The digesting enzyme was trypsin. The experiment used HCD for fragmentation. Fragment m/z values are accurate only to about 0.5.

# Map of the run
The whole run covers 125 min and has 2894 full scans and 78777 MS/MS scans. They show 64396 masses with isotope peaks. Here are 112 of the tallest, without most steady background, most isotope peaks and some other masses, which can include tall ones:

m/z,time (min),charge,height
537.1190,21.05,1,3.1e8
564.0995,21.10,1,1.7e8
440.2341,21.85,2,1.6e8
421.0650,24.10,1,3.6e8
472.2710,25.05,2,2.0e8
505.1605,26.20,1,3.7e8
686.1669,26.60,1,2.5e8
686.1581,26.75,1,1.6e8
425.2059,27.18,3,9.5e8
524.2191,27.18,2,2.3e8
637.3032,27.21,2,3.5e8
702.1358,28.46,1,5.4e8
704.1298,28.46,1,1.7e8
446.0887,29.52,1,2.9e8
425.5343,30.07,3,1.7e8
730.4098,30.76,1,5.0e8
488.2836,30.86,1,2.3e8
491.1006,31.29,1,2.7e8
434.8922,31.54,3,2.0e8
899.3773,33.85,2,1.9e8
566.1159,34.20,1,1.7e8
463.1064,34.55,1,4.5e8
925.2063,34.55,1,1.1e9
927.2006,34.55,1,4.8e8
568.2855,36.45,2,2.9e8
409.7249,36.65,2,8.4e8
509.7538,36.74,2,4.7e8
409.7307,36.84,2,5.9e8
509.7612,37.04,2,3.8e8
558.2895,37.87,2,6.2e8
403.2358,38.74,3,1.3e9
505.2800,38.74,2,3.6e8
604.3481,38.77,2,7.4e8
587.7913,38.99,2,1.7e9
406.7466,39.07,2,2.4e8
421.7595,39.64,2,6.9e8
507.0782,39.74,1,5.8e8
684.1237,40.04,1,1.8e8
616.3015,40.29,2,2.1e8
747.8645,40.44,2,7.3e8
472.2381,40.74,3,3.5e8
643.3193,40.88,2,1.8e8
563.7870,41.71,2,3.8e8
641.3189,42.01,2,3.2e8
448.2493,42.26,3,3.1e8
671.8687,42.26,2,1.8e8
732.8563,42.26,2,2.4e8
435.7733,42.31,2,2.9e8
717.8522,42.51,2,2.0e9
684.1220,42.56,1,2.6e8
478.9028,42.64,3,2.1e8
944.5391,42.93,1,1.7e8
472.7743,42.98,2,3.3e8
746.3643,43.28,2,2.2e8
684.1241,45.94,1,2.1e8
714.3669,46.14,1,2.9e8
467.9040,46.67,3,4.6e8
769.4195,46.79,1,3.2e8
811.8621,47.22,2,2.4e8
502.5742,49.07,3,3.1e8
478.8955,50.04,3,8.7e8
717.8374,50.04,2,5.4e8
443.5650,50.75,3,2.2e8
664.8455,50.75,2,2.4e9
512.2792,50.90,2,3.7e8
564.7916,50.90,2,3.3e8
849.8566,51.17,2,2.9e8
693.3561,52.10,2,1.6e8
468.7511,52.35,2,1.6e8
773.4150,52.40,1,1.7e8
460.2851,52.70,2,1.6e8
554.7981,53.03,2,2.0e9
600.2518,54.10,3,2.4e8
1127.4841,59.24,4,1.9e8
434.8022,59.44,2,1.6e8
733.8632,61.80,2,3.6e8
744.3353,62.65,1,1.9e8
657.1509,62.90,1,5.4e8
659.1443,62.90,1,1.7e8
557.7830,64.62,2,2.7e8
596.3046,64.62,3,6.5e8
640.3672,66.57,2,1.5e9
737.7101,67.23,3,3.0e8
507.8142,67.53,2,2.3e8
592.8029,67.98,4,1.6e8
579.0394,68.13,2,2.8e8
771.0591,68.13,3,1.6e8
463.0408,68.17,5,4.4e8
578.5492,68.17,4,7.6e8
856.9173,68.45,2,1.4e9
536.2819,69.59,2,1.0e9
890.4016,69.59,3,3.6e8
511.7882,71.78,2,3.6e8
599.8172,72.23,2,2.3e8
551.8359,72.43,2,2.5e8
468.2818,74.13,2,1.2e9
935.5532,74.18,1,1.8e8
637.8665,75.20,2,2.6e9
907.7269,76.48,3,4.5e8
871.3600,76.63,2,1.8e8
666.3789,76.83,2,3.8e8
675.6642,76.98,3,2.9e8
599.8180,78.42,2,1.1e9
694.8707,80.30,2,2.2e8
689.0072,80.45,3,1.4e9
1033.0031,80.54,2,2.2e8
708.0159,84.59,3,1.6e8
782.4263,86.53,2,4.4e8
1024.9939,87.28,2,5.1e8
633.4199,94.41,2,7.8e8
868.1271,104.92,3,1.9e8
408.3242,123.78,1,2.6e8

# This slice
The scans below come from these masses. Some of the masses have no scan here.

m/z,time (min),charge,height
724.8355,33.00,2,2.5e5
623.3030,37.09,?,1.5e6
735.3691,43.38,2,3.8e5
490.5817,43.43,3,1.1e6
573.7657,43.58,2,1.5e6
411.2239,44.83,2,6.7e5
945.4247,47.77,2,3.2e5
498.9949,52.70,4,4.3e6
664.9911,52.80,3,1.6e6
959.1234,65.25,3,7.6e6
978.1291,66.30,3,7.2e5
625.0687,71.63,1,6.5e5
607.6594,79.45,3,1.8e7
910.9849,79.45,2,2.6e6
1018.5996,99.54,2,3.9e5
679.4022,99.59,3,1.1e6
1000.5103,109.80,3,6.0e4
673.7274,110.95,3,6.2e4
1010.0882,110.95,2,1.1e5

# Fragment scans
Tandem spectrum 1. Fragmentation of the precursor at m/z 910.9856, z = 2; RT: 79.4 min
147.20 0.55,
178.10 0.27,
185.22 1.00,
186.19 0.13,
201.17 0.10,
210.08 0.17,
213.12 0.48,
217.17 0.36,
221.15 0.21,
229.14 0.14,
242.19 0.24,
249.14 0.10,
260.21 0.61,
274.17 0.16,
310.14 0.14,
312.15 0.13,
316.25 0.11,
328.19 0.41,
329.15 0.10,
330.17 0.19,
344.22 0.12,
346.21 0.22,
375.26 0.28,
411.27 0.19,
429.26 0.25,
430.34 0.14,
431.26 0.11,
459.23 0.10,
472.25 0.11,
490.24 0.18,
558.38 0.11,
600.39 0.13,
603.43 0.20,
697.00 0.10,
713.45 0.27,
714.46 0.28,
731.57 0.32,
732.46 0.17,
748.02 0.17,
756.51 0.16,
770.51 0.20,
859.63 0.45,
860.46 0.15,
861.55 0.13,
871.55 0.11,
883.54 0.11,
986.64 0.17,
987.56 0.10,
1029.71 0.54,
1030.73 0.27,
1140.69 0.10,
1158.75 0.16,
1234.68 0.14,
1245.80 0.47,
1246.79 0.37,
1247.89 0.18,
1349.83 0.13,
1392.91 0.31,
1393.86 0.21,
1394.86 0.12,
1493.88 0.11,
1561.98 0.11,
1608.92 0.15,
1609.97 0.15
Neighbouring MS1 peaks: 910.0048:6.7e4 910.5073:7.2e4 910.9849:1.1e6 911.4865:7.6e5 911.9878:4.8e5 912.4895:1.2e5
Peak labels: 147.20 y1, 260.21 y2, 375.26 y3, 490.24 y4, 603.43 y5, 731.57 y6, 859.63 y7, 1029.71 y9, 1158.75 y10, 1245.80 y11, 1392.91 y12, 697.00 y12++, 1493.88 y13, 1608.92 y14, 213.12 b2, 328.19 b3, 429.26 b4, 1561.98 b14, 242.19 y2-H2O, 472.25 y4-H2O, 713.45 y6-H2O, 714.46 y6-NH3, 1140.69 y10-H2O, 310.14 b3-H2O, 411.27 b4-H2O, 558.38 b5-H2O, 185.22 a2, 732.46 y6 13C, 860.46 y7 13C, 1030.73 y9 13C, 1246.79 y11 13C, 1393.86 y12 13C, 1609.97 y14 13C
Ranking:
1) VLDTFSEGLKQLDDLK [very strong]

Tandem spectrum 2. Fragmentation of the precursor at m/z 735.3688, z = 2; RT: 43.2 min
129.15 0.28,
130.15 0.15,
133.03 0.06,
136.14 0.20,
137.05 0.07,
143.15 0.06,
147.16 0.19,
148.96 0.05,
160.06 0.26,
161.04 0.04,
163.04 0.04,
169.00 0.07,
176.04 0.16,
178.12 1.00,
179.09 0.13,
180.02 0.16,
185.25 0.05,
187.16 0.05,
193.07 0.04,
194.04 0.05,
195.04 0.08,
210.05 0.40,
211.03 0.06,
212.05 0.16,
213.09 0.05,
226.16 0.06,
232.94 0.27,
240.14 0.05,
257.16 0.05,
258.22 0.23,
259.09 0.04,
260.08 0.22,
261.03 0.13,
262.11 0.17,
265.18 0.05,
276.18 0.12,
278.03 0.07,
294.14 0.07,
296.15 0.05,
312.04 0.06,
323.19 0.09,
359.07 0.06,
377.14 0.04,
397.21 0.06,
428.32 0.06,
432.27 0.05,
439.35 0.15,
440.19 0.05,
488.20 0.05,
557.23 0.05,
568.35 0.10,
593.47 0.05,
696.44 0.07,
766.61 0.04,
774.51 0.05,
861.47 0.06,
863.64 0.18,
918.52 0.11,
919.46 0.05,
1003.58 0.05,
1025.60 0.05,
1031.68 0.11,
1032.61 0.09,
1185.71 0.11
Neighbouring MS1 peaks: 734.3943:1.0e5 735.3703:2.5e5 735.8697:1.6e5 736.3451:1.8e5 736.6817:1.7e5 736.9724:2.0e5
Peak labels: 147.16 y1, 276.18 y2, 439.35 y3, 696.44 y6, 1025.60 y9, 1185.71 y10, 593.47 y10++, 774.51 b7, 861.47 b8, 918.52 b9, 1031.68 b10, 129.15 y1-H2O, 258.22 y2-H2O, 428.32 b4-NH3, 557.23 b5-NH3, 257.16 a3, 1003.58 a10, 136.14 immonium Y, 440.19 y3 13C, 919.46 b9 13C, 1032.61 b10 13C
Ranking:
1) KGVC[Carbamidomethyl]ESISGIYEK [very strong]

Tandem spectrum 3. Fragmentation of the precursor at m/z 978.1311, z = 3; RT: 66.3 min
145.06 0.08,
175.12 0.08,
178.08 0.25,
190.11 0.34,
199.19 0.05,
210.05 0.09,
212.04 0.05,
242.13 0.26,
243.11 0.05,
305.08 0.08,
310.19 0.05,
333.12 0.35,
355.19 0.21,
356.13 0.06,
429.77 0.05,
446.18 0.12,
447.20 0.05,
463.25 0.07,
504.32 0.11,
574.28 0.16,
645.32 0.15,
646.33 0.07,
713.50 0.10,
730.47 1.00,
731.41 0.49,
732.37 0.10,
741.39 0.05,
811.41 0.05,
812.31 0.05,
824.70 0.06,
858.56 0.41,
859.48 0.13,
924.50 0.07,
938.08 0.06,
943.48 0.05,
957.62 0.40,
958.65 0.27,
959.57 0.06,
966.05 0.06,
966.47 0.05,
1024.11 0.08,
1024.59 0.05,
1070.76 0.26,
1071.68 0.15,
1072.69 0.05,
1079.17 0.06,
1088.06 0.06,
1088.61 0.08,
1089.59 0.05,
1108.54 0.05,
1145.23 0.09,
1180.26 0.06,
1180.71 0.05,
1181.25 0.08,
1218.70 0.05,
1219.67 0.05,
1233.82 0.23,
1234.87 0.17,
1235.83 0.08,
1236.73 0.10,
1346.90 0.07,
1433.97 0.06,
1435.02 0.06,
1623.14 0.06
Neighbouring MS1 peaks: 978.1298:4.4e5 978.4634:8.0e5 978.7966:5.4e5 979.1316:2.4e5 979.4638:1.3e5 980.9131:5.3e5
Peak labels: 175.12 y1, 504.32 y4, 730.47 y6, 858.56 y7, 429.77 y7++, 957.62 y8, 1070.76 y9, 1233.82 y10, 1346.90 y11, 1433.97 y12, 811.41 y14++, 966.05 y17++, 1088.06 y19++, 1180.26 y21++, 333.12 b2, 446.18 b3, 574.28 b4, 645.32 b5, 713.50 y6-NH3, 1079.17 y19-H2O++, 305.08 a2, 646.33 b5 13C, 731.41 y6 13C, 859.48 y7 13C, 958.65 y8 13C, 1071.68 y9 13C, 1234.87 y10 13C, 1435.02 y12 13C
Ranking:
1) [Carbamidomethyl]-DC[Carbamidomethyl]LQALEDGHDTSSIYLVKPENTNR [moderate]
2) D[Carbamidomethyl]C[Carbamidomethyl]LQALEDGHDTSSIYLVKPENTNR [very weak]
Same sequence; the site is what is uncertain.

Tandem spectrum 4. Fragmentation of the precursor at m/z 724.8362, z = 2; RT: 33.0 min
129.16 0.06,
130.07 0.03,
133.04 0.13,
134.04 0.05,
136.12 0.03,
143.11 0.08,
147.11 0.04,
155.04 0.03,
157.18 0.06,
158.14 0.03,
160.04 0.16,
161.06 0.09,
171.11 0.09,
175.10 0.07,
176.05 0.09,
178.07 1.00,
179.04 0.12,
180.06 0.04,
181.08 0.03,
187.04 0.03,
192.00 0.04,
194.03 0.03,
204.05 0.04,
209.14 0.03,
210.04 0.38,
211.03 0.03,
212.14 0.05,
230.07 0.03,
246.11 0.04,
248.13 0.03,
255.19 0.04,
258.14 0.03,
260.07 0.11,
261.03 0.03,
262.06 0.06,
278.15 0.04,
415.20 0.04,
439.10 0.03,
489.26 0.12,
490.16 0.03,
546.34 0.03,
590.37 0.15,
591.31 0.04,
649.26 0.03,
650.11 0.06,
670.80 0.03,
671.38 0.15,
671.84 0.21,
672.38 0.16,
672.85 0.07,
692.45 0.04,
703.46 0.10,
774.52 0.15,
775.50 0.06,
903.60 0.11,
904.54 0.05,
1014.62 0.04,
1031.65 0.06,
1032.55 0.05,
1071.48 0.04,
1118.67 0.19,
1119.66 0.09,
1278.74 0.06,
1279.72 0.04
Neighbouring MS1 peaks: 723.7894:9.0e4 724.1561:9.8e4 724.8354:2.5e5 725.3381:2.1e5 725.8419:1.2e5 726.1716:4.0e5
Peak labels: 175.10 y1, 489.26 y4, 590.37 y5, 703.46 y6, 774.52 y7, 903.60 y8, 1031.65 y9, 1118.67 y10, 1278.74 y11, 171.11 b2, 546.34 b5, 157.18 y1-H2O, 415.20 y3-NH3, 1014.62 y9-NH3, 143.11 a2, 490.16 y4 13C, 591.31 y5 13C, 775.50 y7 13C, 904.54 y8 13C, 1032.55 y9 13C, 1119.66 y10 13C, 1279.72 y11 13C
Ranking:
1) AVC[Carbamidomethyl]SQEALTGPC[Carbamidomethyl]R [very strong]

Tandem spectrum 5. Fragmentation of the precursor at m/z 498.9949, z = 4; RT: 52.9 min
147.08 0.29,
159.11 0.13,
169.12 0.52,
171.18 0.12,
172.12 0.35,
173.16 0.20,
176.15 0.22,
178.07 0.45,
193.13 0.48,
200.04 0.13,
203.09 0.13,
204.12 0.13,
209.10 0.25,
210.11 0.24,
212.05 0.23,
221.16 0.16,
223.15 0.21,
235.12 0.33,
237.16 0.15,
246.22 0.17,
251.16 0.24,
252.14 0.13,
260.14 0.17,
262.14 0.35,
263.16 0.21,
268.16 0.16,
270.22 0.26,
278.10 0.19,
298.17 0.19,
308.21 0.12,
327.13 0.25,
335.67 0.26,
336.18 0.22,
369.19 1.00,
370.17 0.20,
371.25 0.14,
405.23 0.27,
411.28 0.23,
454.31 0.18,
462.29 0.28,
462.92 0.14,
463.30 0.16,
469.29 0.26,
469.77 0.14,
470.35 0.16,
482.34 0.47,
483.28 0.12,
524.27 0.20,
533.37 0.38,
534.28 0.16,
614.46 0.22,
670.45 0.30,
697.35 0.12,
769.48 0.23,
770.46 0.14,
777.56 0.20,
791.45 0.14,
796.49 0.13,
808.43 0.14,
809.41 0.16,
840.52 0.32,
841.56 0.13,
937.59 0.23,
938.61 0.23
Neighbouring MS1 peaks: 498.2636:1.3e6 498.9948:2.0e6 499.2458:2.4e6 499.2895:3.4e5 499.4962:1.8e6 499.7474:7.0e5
Peak labels: 147.08 y1, 262.14 y2, 462.29 y4, 533.37 y5, 670.45 y6, 769.48 y7, 840.52 y8, 937.59 y9, 469.29 y9++, 369.19 b3, 482.34 b4, 808.43 b7, 454.31 a4, 370.17 b3 13C, 483.28 b4 13C, 534.28 y5 13C, 770.46 y7 13C, 841.56 y8 13C
Ranking:
1) AC[Carbamidomethyl]HLPNDFTPAVHASLDK [very strong]

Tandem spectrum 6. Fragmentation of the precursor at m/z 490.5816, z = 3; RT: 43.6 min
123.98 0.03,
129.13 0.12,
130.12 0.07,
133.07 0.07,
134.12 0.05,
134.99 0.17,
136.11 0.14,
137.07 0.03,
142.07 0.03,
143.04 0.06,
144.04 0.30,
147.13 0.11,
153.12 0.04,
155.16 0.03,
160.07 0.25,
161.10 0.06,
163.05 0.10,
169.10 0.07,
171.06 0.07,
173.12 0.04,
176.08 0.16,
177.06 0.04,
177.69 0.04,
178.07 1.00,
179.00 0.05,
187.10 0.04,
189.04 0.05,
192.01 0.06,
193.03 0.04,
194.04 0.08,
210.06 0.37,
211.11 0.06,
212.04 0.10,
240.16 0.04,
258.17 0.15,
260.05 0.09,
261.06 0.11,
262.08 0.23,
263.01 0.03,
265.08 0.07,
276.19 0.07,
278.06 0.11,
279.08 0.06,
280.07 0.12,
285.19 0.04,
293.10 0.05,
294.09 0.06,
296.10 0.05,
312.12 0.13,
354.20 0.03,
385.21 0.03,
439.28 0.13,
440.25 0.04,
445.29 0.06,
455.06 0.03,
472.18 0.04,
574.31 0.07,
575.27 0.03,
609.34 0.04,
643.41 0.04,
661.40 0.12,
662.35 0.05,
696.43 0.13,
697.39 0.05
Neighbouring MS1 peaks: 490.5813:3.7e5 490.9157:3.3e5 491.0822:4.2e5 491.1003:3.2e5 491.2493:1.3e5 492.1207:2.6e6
Same neutral mass as scan 2, in a different charge state and at about the same time. Shared peaks include that scan's y1, y2, y3 and y6.
Peak labels: 147.13 y1, 276.19 y2, 439.28 y3, 609.34 y5, 696.43 y6, 285.19 b3, 445.29 b4, 574.31 b5, 661.40 b6, 129.13 y1-H2O, 258.17 y2-H2O, 169.10 b2-NH3, 136.11 immonium Y, 440.25 y3 13C, 697.39 y6 13C
Ranking:
1) KGVC[Carbamidomethyl]ESISGIYEK [very strong]

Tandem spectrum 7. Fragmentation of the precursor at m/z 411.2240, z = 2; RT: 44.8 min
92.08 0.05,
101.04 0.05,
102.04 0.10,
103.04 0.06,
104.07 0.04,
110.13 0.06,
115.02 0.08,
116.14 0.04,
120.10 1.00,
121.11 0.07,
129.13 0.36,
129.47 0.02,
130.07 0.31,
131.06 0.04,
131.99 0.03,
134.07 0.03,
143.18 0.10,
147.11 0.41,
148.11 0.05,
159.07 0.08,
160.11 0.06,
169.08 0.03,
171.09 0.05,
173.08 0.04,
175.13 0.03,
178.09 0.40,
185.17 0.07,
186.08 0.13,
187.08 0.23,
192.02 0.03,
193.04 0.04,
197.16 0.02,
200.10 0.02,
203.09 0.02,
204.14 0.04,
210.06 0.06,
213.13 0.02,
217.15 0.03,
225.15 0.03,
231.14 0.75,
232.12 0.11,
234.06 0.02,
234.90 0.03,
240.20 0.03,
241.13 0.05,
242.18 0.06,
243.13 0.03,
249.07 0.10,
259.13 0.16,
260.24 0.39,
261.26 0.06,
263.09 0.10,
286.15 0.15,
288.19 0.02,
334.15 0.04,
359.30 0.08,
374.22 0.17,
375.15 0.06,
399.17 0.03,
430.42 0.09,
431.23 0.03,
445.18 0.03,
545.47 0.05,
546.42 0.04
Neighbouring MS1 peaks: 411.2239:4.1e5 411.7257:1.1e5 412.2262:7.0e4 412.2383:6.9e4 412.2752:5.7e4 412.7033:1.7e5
Peak labels: 147.11 y1, 260.24 y2, 359.30 y3, 430.42 y4, 129.13 y1-H2O, 259.13 b2-H2O, 374.22 b3-H2O, 445.18 b4-H2O, 102.04 a1, 249.07 a2, 120.10 immonium F, 375.15 b3-H2O 13C, 431.23 y4 13C
Ranking:
1) EFDAVLK [very strong]

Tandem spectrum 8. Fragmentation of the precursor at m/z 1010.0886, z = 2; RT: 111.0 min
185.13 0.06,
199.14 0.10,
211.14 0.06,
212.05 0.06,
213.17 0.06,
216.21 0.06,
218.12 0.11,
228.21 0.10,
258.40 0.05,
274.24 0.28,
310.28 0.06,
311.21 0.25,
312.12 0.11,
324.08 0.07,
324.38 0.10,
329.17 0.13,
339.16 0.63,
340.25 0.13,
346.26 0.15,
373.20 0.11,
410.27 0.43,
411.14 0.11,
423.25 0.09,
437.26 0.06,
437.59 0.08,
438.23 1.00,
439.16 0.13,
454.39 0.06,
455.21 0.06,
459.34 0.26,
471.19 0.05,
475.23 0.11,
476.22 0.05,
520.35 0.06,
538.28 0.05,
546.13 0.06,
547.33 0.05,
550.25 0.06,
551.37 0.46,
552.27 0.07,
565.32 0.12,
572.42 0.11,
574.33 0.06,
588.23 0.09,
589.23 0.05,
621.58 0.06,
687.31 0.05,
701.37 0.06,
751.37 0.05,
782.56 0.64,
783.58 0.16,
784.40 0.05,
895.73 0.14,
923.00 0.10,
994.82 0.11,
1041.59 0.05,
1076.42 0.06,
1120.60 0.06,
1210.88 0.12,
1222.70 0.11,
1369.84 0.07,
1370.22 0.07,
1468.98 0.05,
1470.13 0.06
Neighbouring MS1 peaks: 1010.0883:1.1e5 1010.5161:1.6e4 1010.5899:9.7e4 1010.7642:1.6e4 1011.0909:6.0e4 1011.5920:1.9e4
Peak labels: 218.12 y2, 346.26 y3, 459.34 y4, 572.42 y5, 782.56 y7, 895.73 y8, 994.82 y9, 1369.84 y12, 1468.98 y13, 339.16 b3, 438.23 b4, 551.37 b5, 329.17 y3-NH3, 311.21 a3, 410.27 a4, 439.16 b4 13C, 552.27 b5 13C, 783.58 y7 13C
Ranking:
1) [Gln->pyro-Glu]-QNLVLVC[Carbamidomethyl]SQVLPLLLQAK [very strong]

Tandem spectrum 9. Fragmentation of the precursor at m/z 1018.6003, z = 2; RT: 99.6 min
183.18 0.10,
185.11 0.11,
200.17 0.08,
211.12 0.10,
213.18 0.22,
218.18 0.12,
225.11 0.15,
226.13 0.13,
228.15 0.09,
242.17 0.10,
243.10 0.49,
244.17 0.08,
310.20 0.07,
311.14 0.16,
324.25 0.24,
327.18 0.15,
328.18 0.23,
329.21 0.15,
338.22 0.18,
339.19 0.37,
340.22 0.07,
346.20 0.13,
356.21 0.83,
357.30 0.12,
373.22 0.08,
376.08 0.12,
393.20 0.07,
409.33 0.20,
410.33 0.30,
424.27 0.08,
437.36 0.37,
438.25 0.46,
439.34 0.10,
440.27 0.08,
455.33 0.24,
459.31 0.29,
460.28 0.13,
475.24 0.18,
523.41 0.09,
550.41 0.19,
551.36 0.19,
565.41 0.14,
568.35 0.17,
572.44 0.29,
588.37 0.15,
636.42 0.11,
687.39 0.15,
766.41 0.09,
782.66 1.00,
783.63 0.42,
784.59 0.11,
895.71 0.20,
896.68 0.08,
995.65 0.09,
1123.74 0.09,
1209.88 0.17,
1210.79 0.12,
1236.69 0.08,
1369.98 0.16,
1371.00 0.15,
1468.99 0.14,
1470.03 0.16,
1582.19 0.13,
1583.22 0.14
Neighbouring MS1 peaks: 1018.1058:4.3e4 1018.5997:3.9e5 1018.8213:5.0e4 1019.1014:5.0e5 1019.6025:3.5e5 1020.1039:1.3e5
Compared with scan 8, this peptide measures about 17.02 Da heavier. Shared peaks include scan 8's y2, y3, y4, y5, y7, y8, y12 and y13. Moved by the same mass: that scan's b3 to 356.21, b4 to 455.33, b5 to 568.35.
Peak labels: 218.18 y2, 346.20 y3, 459.31 y4, 572.44 y5, 782.66 y7, 895.71 y8, 1209.88 y11, 1369.98 y12, 1468.99 y13, 1582.19 y14, 243.10 b2, 356.21 b3, 455.33 b4, 568.35 b5, 200.17 y2-H2O, 225.11 b2-H2O, 338.22 b3-H2O, 339.19 b3-NH3, 437.36 b4-H2O, 438.25 b4-NH3, 550.41 b5-H2O, 551.36 b5-NH3, 1123.74 b10-H2O, 1236.69 b11-H2O, 328.18 a3 or y3-H2O, 357.30 b3 13C, 439.34 b4-NH3 13C, 783.63 y7 13C, 1210.79 y11 13C, 1371.00 y12 13C, 1470.03 y13 13C, 1583.22 y14 13C
Ranking:
1) QNLVLVC[Carbamidomethyl]SQVLPLLLQAK [very strong]

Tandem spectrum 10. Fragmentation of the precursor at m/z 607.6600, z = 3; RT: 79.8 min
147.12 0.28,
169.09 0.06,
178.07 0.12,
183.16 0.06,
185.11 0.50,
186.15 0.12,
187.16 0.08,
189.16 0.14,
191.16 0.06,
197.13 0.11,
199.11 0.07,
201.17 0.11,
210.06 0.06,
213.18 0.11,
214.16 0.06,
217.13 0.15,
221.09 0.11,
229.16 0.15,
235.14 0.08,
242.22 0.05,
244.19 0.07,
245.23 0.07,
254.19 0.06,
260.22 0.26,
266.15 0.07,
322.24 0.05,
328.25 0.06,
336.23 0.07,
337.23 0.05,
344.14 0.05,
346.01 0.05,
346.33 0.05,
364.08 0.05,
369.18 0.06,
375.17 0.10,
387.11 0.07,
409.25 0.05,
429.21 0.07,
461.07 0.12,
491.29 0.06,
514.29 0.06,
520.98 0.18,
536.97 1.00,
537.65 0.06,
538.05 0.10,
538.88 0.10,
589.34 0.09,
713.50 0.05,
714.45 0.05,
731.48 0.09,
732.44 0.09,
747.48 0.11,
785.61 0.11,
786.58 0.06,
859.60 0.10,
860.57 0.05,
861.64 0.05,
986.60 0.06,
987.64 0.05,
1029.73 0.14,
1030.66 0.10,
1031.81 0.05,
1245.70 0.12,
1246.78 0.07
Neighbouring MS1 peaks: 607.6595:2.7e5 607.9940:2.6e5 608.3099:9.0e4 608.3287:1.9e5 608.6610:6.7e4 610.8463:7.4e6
The same neutral mass as scan 1, in a different charge state and at about the same time. Recurring here: scan 1's b4, y1, y2, y3, y6, y7, y9 and y11.
Peak labels: 147.12 y1, 260.22 y2, 375.17 y3, 731.48 y6, 859.60 y7, 1029.73 y9, 1245.70 y11, 747.48 y13++, 861.64 y15++, 213.18 b2, 328.25 b3, 429.21 b4, 242.22 y2-H2O, 713.50 y6-H2O, 185.11 a2, 536.97 y14+++ or b10-H2O++, 860.57 y7 13C, 1030.66 y9 13C, 1246.78 y11 13C
Ranking:
1) VLDTFSEGLKQLDDLK [very strong]

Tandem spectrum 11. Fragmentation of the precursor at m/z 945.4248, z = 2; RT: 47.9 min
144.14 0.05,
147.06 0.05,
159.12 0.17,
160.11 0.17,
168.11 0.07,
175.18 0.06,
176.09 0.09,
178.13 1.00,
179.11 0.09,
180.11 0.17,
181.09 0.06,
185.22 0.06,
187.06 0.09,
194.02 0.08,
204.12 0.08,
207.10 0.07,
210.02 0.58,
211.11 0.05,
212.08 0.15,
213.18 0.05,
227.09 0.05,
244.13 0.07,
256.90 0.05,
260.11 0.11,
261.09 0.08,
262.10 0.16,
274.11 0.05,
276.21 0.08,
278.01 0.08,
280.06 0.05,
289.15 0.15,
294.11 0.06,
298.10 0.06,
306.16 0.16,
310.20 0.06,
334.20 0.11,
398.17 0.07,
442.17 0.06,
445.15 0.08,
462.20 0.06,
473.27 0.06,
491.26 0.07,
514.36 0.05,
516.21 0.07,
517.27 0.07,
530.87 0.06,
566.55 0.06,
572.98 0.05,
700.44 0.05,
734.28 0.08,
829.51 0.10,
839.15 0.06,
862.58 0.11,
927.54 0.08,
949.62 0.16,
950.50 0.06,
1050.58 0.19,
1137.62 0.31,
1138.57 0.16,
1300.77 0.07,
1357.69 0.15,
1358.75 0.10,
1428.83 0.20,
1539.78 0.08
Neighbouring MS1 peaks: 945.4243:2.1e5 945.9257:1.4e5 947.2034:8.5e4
Peak labels: 175.18 y1, 262.10 y2, 491.26 y5, 734.28 y7, 862.58 y9, 949.62 y10, 1050.58 y11, 1137.62 y12, 1300.77 y13, 1357.69 y14, 1428.83 y15, 334.20 b2, 462.20 b3, 244.13 y2-H2O, 473.27 y5-H2O, 1539.78 y16-NH3, 445.15 b3-NH3, 516.21 b4-NH3, 306.16 a2, 950.50 y10 13C, 1358.75 y14 13C
Ranking:
1) WFQAGYSTSGANEAGTSR [very strong]

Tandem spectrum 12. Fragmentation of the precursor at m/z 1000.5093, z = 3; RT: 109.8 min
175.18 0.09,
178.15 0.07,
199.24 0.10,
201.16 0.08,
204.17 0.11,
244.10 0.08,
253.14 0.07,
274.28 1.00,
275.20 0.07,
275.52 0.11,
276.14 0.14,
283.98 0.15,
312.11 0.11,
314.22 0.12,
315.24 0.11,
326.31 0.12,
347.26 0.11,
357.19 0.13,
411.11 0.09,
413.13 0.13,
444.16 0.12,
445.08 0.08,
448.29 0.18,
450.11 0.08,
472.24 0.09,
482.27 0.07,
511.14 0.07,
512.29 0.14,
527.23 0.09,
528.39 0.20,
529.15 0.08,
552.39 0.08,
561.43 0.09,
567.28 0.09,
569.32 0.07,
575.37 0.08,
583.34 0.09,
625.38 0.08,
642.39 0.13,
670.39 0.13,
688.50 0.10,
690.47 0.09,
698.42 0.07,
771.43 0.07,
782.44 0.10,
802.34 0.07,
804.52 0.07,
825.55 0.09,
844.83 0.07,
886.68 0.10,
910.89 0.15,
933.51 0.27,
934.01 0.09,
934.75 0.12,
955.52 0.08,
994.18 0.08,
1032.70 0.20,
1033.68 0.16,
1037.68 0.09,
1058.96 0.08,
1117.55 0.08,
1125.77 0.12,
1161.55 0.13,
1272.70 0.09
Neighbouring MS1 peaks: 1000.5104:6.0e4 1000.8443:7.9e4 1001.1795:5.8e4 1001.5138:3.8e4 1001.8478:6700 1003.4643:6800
Peak labels: 276.14 y2, 347.26 y3, 448.29 y4, 561.43 y5, 804.52 y7, 933.51 y8, 1161.55 y10, 994.18 y18++, 244.10 b3, 357.19 b4, 444.16 b5, 575.37 b6, 688.50 b7, 670.39 b7-H2O
Ranking:
1) GGELSMLVLLPSEVDGLQEVEDQLTAEK [very strong]

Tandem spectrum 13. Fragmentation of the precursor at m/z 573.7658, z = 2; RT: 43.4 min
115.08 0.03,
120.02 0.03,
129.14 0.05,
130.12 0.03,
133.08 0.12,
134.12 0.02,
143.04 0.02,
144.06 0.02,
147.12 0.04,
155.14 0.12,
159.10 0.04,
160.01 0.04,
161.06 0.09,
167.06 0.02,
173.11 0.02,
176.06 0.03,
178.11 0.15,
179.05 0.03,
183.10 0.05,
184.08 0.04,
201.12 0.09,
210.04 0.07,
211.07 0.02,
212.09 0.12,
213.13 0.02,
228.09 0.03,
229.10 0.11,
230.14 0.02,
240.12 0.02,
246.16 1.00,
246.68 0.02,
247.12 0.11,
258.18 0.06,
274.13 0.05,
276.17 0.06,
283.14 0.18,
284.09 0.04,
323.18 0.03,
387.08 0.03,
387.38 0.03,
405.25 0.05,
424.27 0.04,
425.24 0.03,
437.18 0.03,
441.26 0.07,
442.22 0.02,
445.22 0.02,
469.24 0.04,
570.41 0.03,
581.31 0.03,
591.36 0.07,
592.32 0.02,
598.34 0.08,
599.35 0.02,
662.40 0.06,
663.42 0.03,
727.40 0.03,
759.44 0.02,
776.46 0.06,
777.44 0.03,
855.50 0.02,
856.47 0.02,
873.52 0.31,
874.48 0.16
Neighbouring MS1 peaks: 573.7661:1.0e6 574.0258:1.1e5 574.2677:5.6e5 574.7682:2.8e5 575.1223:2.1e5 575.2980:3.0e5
Peak labels: 147.12 y1, 276.17 y2, 405.25 y3, 591.36 y4, 662.40 y5, 776.46 y6, 873.52 y7, 274.13 b2, 129.14 y1-H2O, 258.18 y2-H2O, 855.50 y7-H2O, 856.47 y7-NH3, 133.08 a1, 246.16 a2, 159.10 immonium W, 592.32 y4 13C, 663.42 y5 13C, 777.44 y6 13C, 874.48 y7 13C
Ranking:
1) C[Carbamidomethyl]LPNAWEEK [very strong]

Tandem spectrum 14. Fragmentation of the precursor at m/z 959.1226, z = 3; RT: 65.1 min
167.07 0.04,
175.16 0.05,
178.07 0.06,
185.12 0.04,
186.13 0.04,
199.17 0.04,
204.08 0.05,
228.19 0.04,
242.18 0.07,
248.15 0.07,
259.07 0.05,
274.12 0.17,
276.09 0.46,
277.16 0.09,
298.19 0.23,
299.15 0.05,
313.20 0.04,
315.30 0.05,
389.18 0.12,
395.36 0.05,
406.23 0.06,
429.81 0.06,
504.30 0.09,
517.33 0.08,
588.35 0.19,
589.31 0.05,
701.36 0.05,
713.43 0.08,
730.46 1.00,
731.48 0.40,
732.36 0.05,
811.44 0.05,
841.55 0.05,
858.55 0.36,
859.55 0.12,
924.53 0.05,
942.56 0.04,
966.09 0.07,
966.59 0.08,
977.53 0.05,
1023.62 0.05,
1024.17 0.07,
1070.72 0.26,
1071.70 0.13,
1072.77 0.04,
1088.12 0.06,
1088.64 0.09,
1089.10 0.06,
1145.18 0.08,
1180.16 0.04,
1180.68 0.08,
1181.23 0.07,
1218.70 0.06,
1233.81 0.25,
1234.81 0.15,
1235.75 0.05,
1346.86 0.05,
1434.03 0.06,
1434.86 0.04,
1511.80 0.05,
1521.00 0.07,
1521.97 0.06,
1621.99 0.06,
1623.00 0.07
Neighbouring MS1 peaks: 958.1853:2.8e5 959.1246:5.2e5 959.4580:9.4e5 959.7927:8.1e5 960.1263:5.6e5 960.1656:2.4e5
Peak labels: 175.16 y1, 504.30 y4, 730.46 y6, 858.55 y7, 429.81 y7++, 1070.72 y9, 1233.81 y10, 1346.86 y11, 1521.00 y13, 1621.99 y14, 811.44 y14++, 966.09 y17++, 1023.62 y18++, 1088.12 y19++, 1180.16 y21++, 276.09 b2, 389.18 b3, 517.33 b4, 588.35 b5, 701.36 b6, 841.55 y7-NH3, 1511.80 b14-H2O, 248.15 a2, 589.31 b5 13C, 731.48 y6 13C, 859.55 y7 13C, 1071.70 y9 13C, 1234.81 y10 13C, 1521.97 y13 13C
Ranking:
1) DC[Carbamidomethyl]LQALEDGHDTSSIYLVKPENTNR [very strong]

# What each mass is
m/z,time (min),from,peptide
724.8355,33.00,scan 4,AVC[Carbamidomethyl]SQEALTGPC[Carbamidomethyl]R
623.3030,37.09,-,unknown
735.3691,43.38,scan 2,KGVC[Carbamidomethyl]ESISGIYEK
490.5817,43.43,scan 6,KGVC[Carbamidomethyl]ESISGIYEK
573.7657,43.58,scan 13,C[Carbamidomethyl]LPNAWEEK
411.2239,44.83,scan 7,EFDAVLK
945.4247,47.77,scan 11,WFQAGYSTSGANEAGTSR
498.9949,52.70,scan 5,AC[Carbamidomethyl]HLPNDFTPAVHASLDK
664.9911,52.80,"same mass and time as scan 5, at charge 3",AC[Carbamidomethyl]HLPNDFTPAVHASLDK
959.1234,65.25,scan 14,DC[Carbamidomethyl]LQALEDGHDTSSIYLVKPENTNR
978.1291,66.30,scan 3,[Carbamidomethyl]-DC[Carbamidomethyl]LQALEDGHDTSSIYLVKPENTNR (site uncertain)
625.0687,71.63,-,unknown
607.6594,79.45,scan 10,VLDTFSEGLKQLDDLK
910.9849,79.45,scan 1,VLDTFSEGLKQLDDLK
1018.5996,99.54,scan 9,QNLVLVC[Carbamidomethyl]SQVLPLLLQAK
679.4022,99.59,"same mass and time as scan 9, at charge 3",QNLVLVC[Carbamidomethyl]SQVLPLLLQAK
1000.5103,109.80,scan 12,GGELSMLVLLPSEVDGLQEVEDQLTAEK
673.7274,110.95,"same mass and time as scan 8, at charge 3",[Gln->pyro-Glu]-QNLVLVC[Carbamidomethyl]SQVLPLLLQAK
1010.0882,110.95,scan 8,[Gln->pyro-Glu]-QNLVLVC[Carbamidomethyl]SQVLPLLLQAK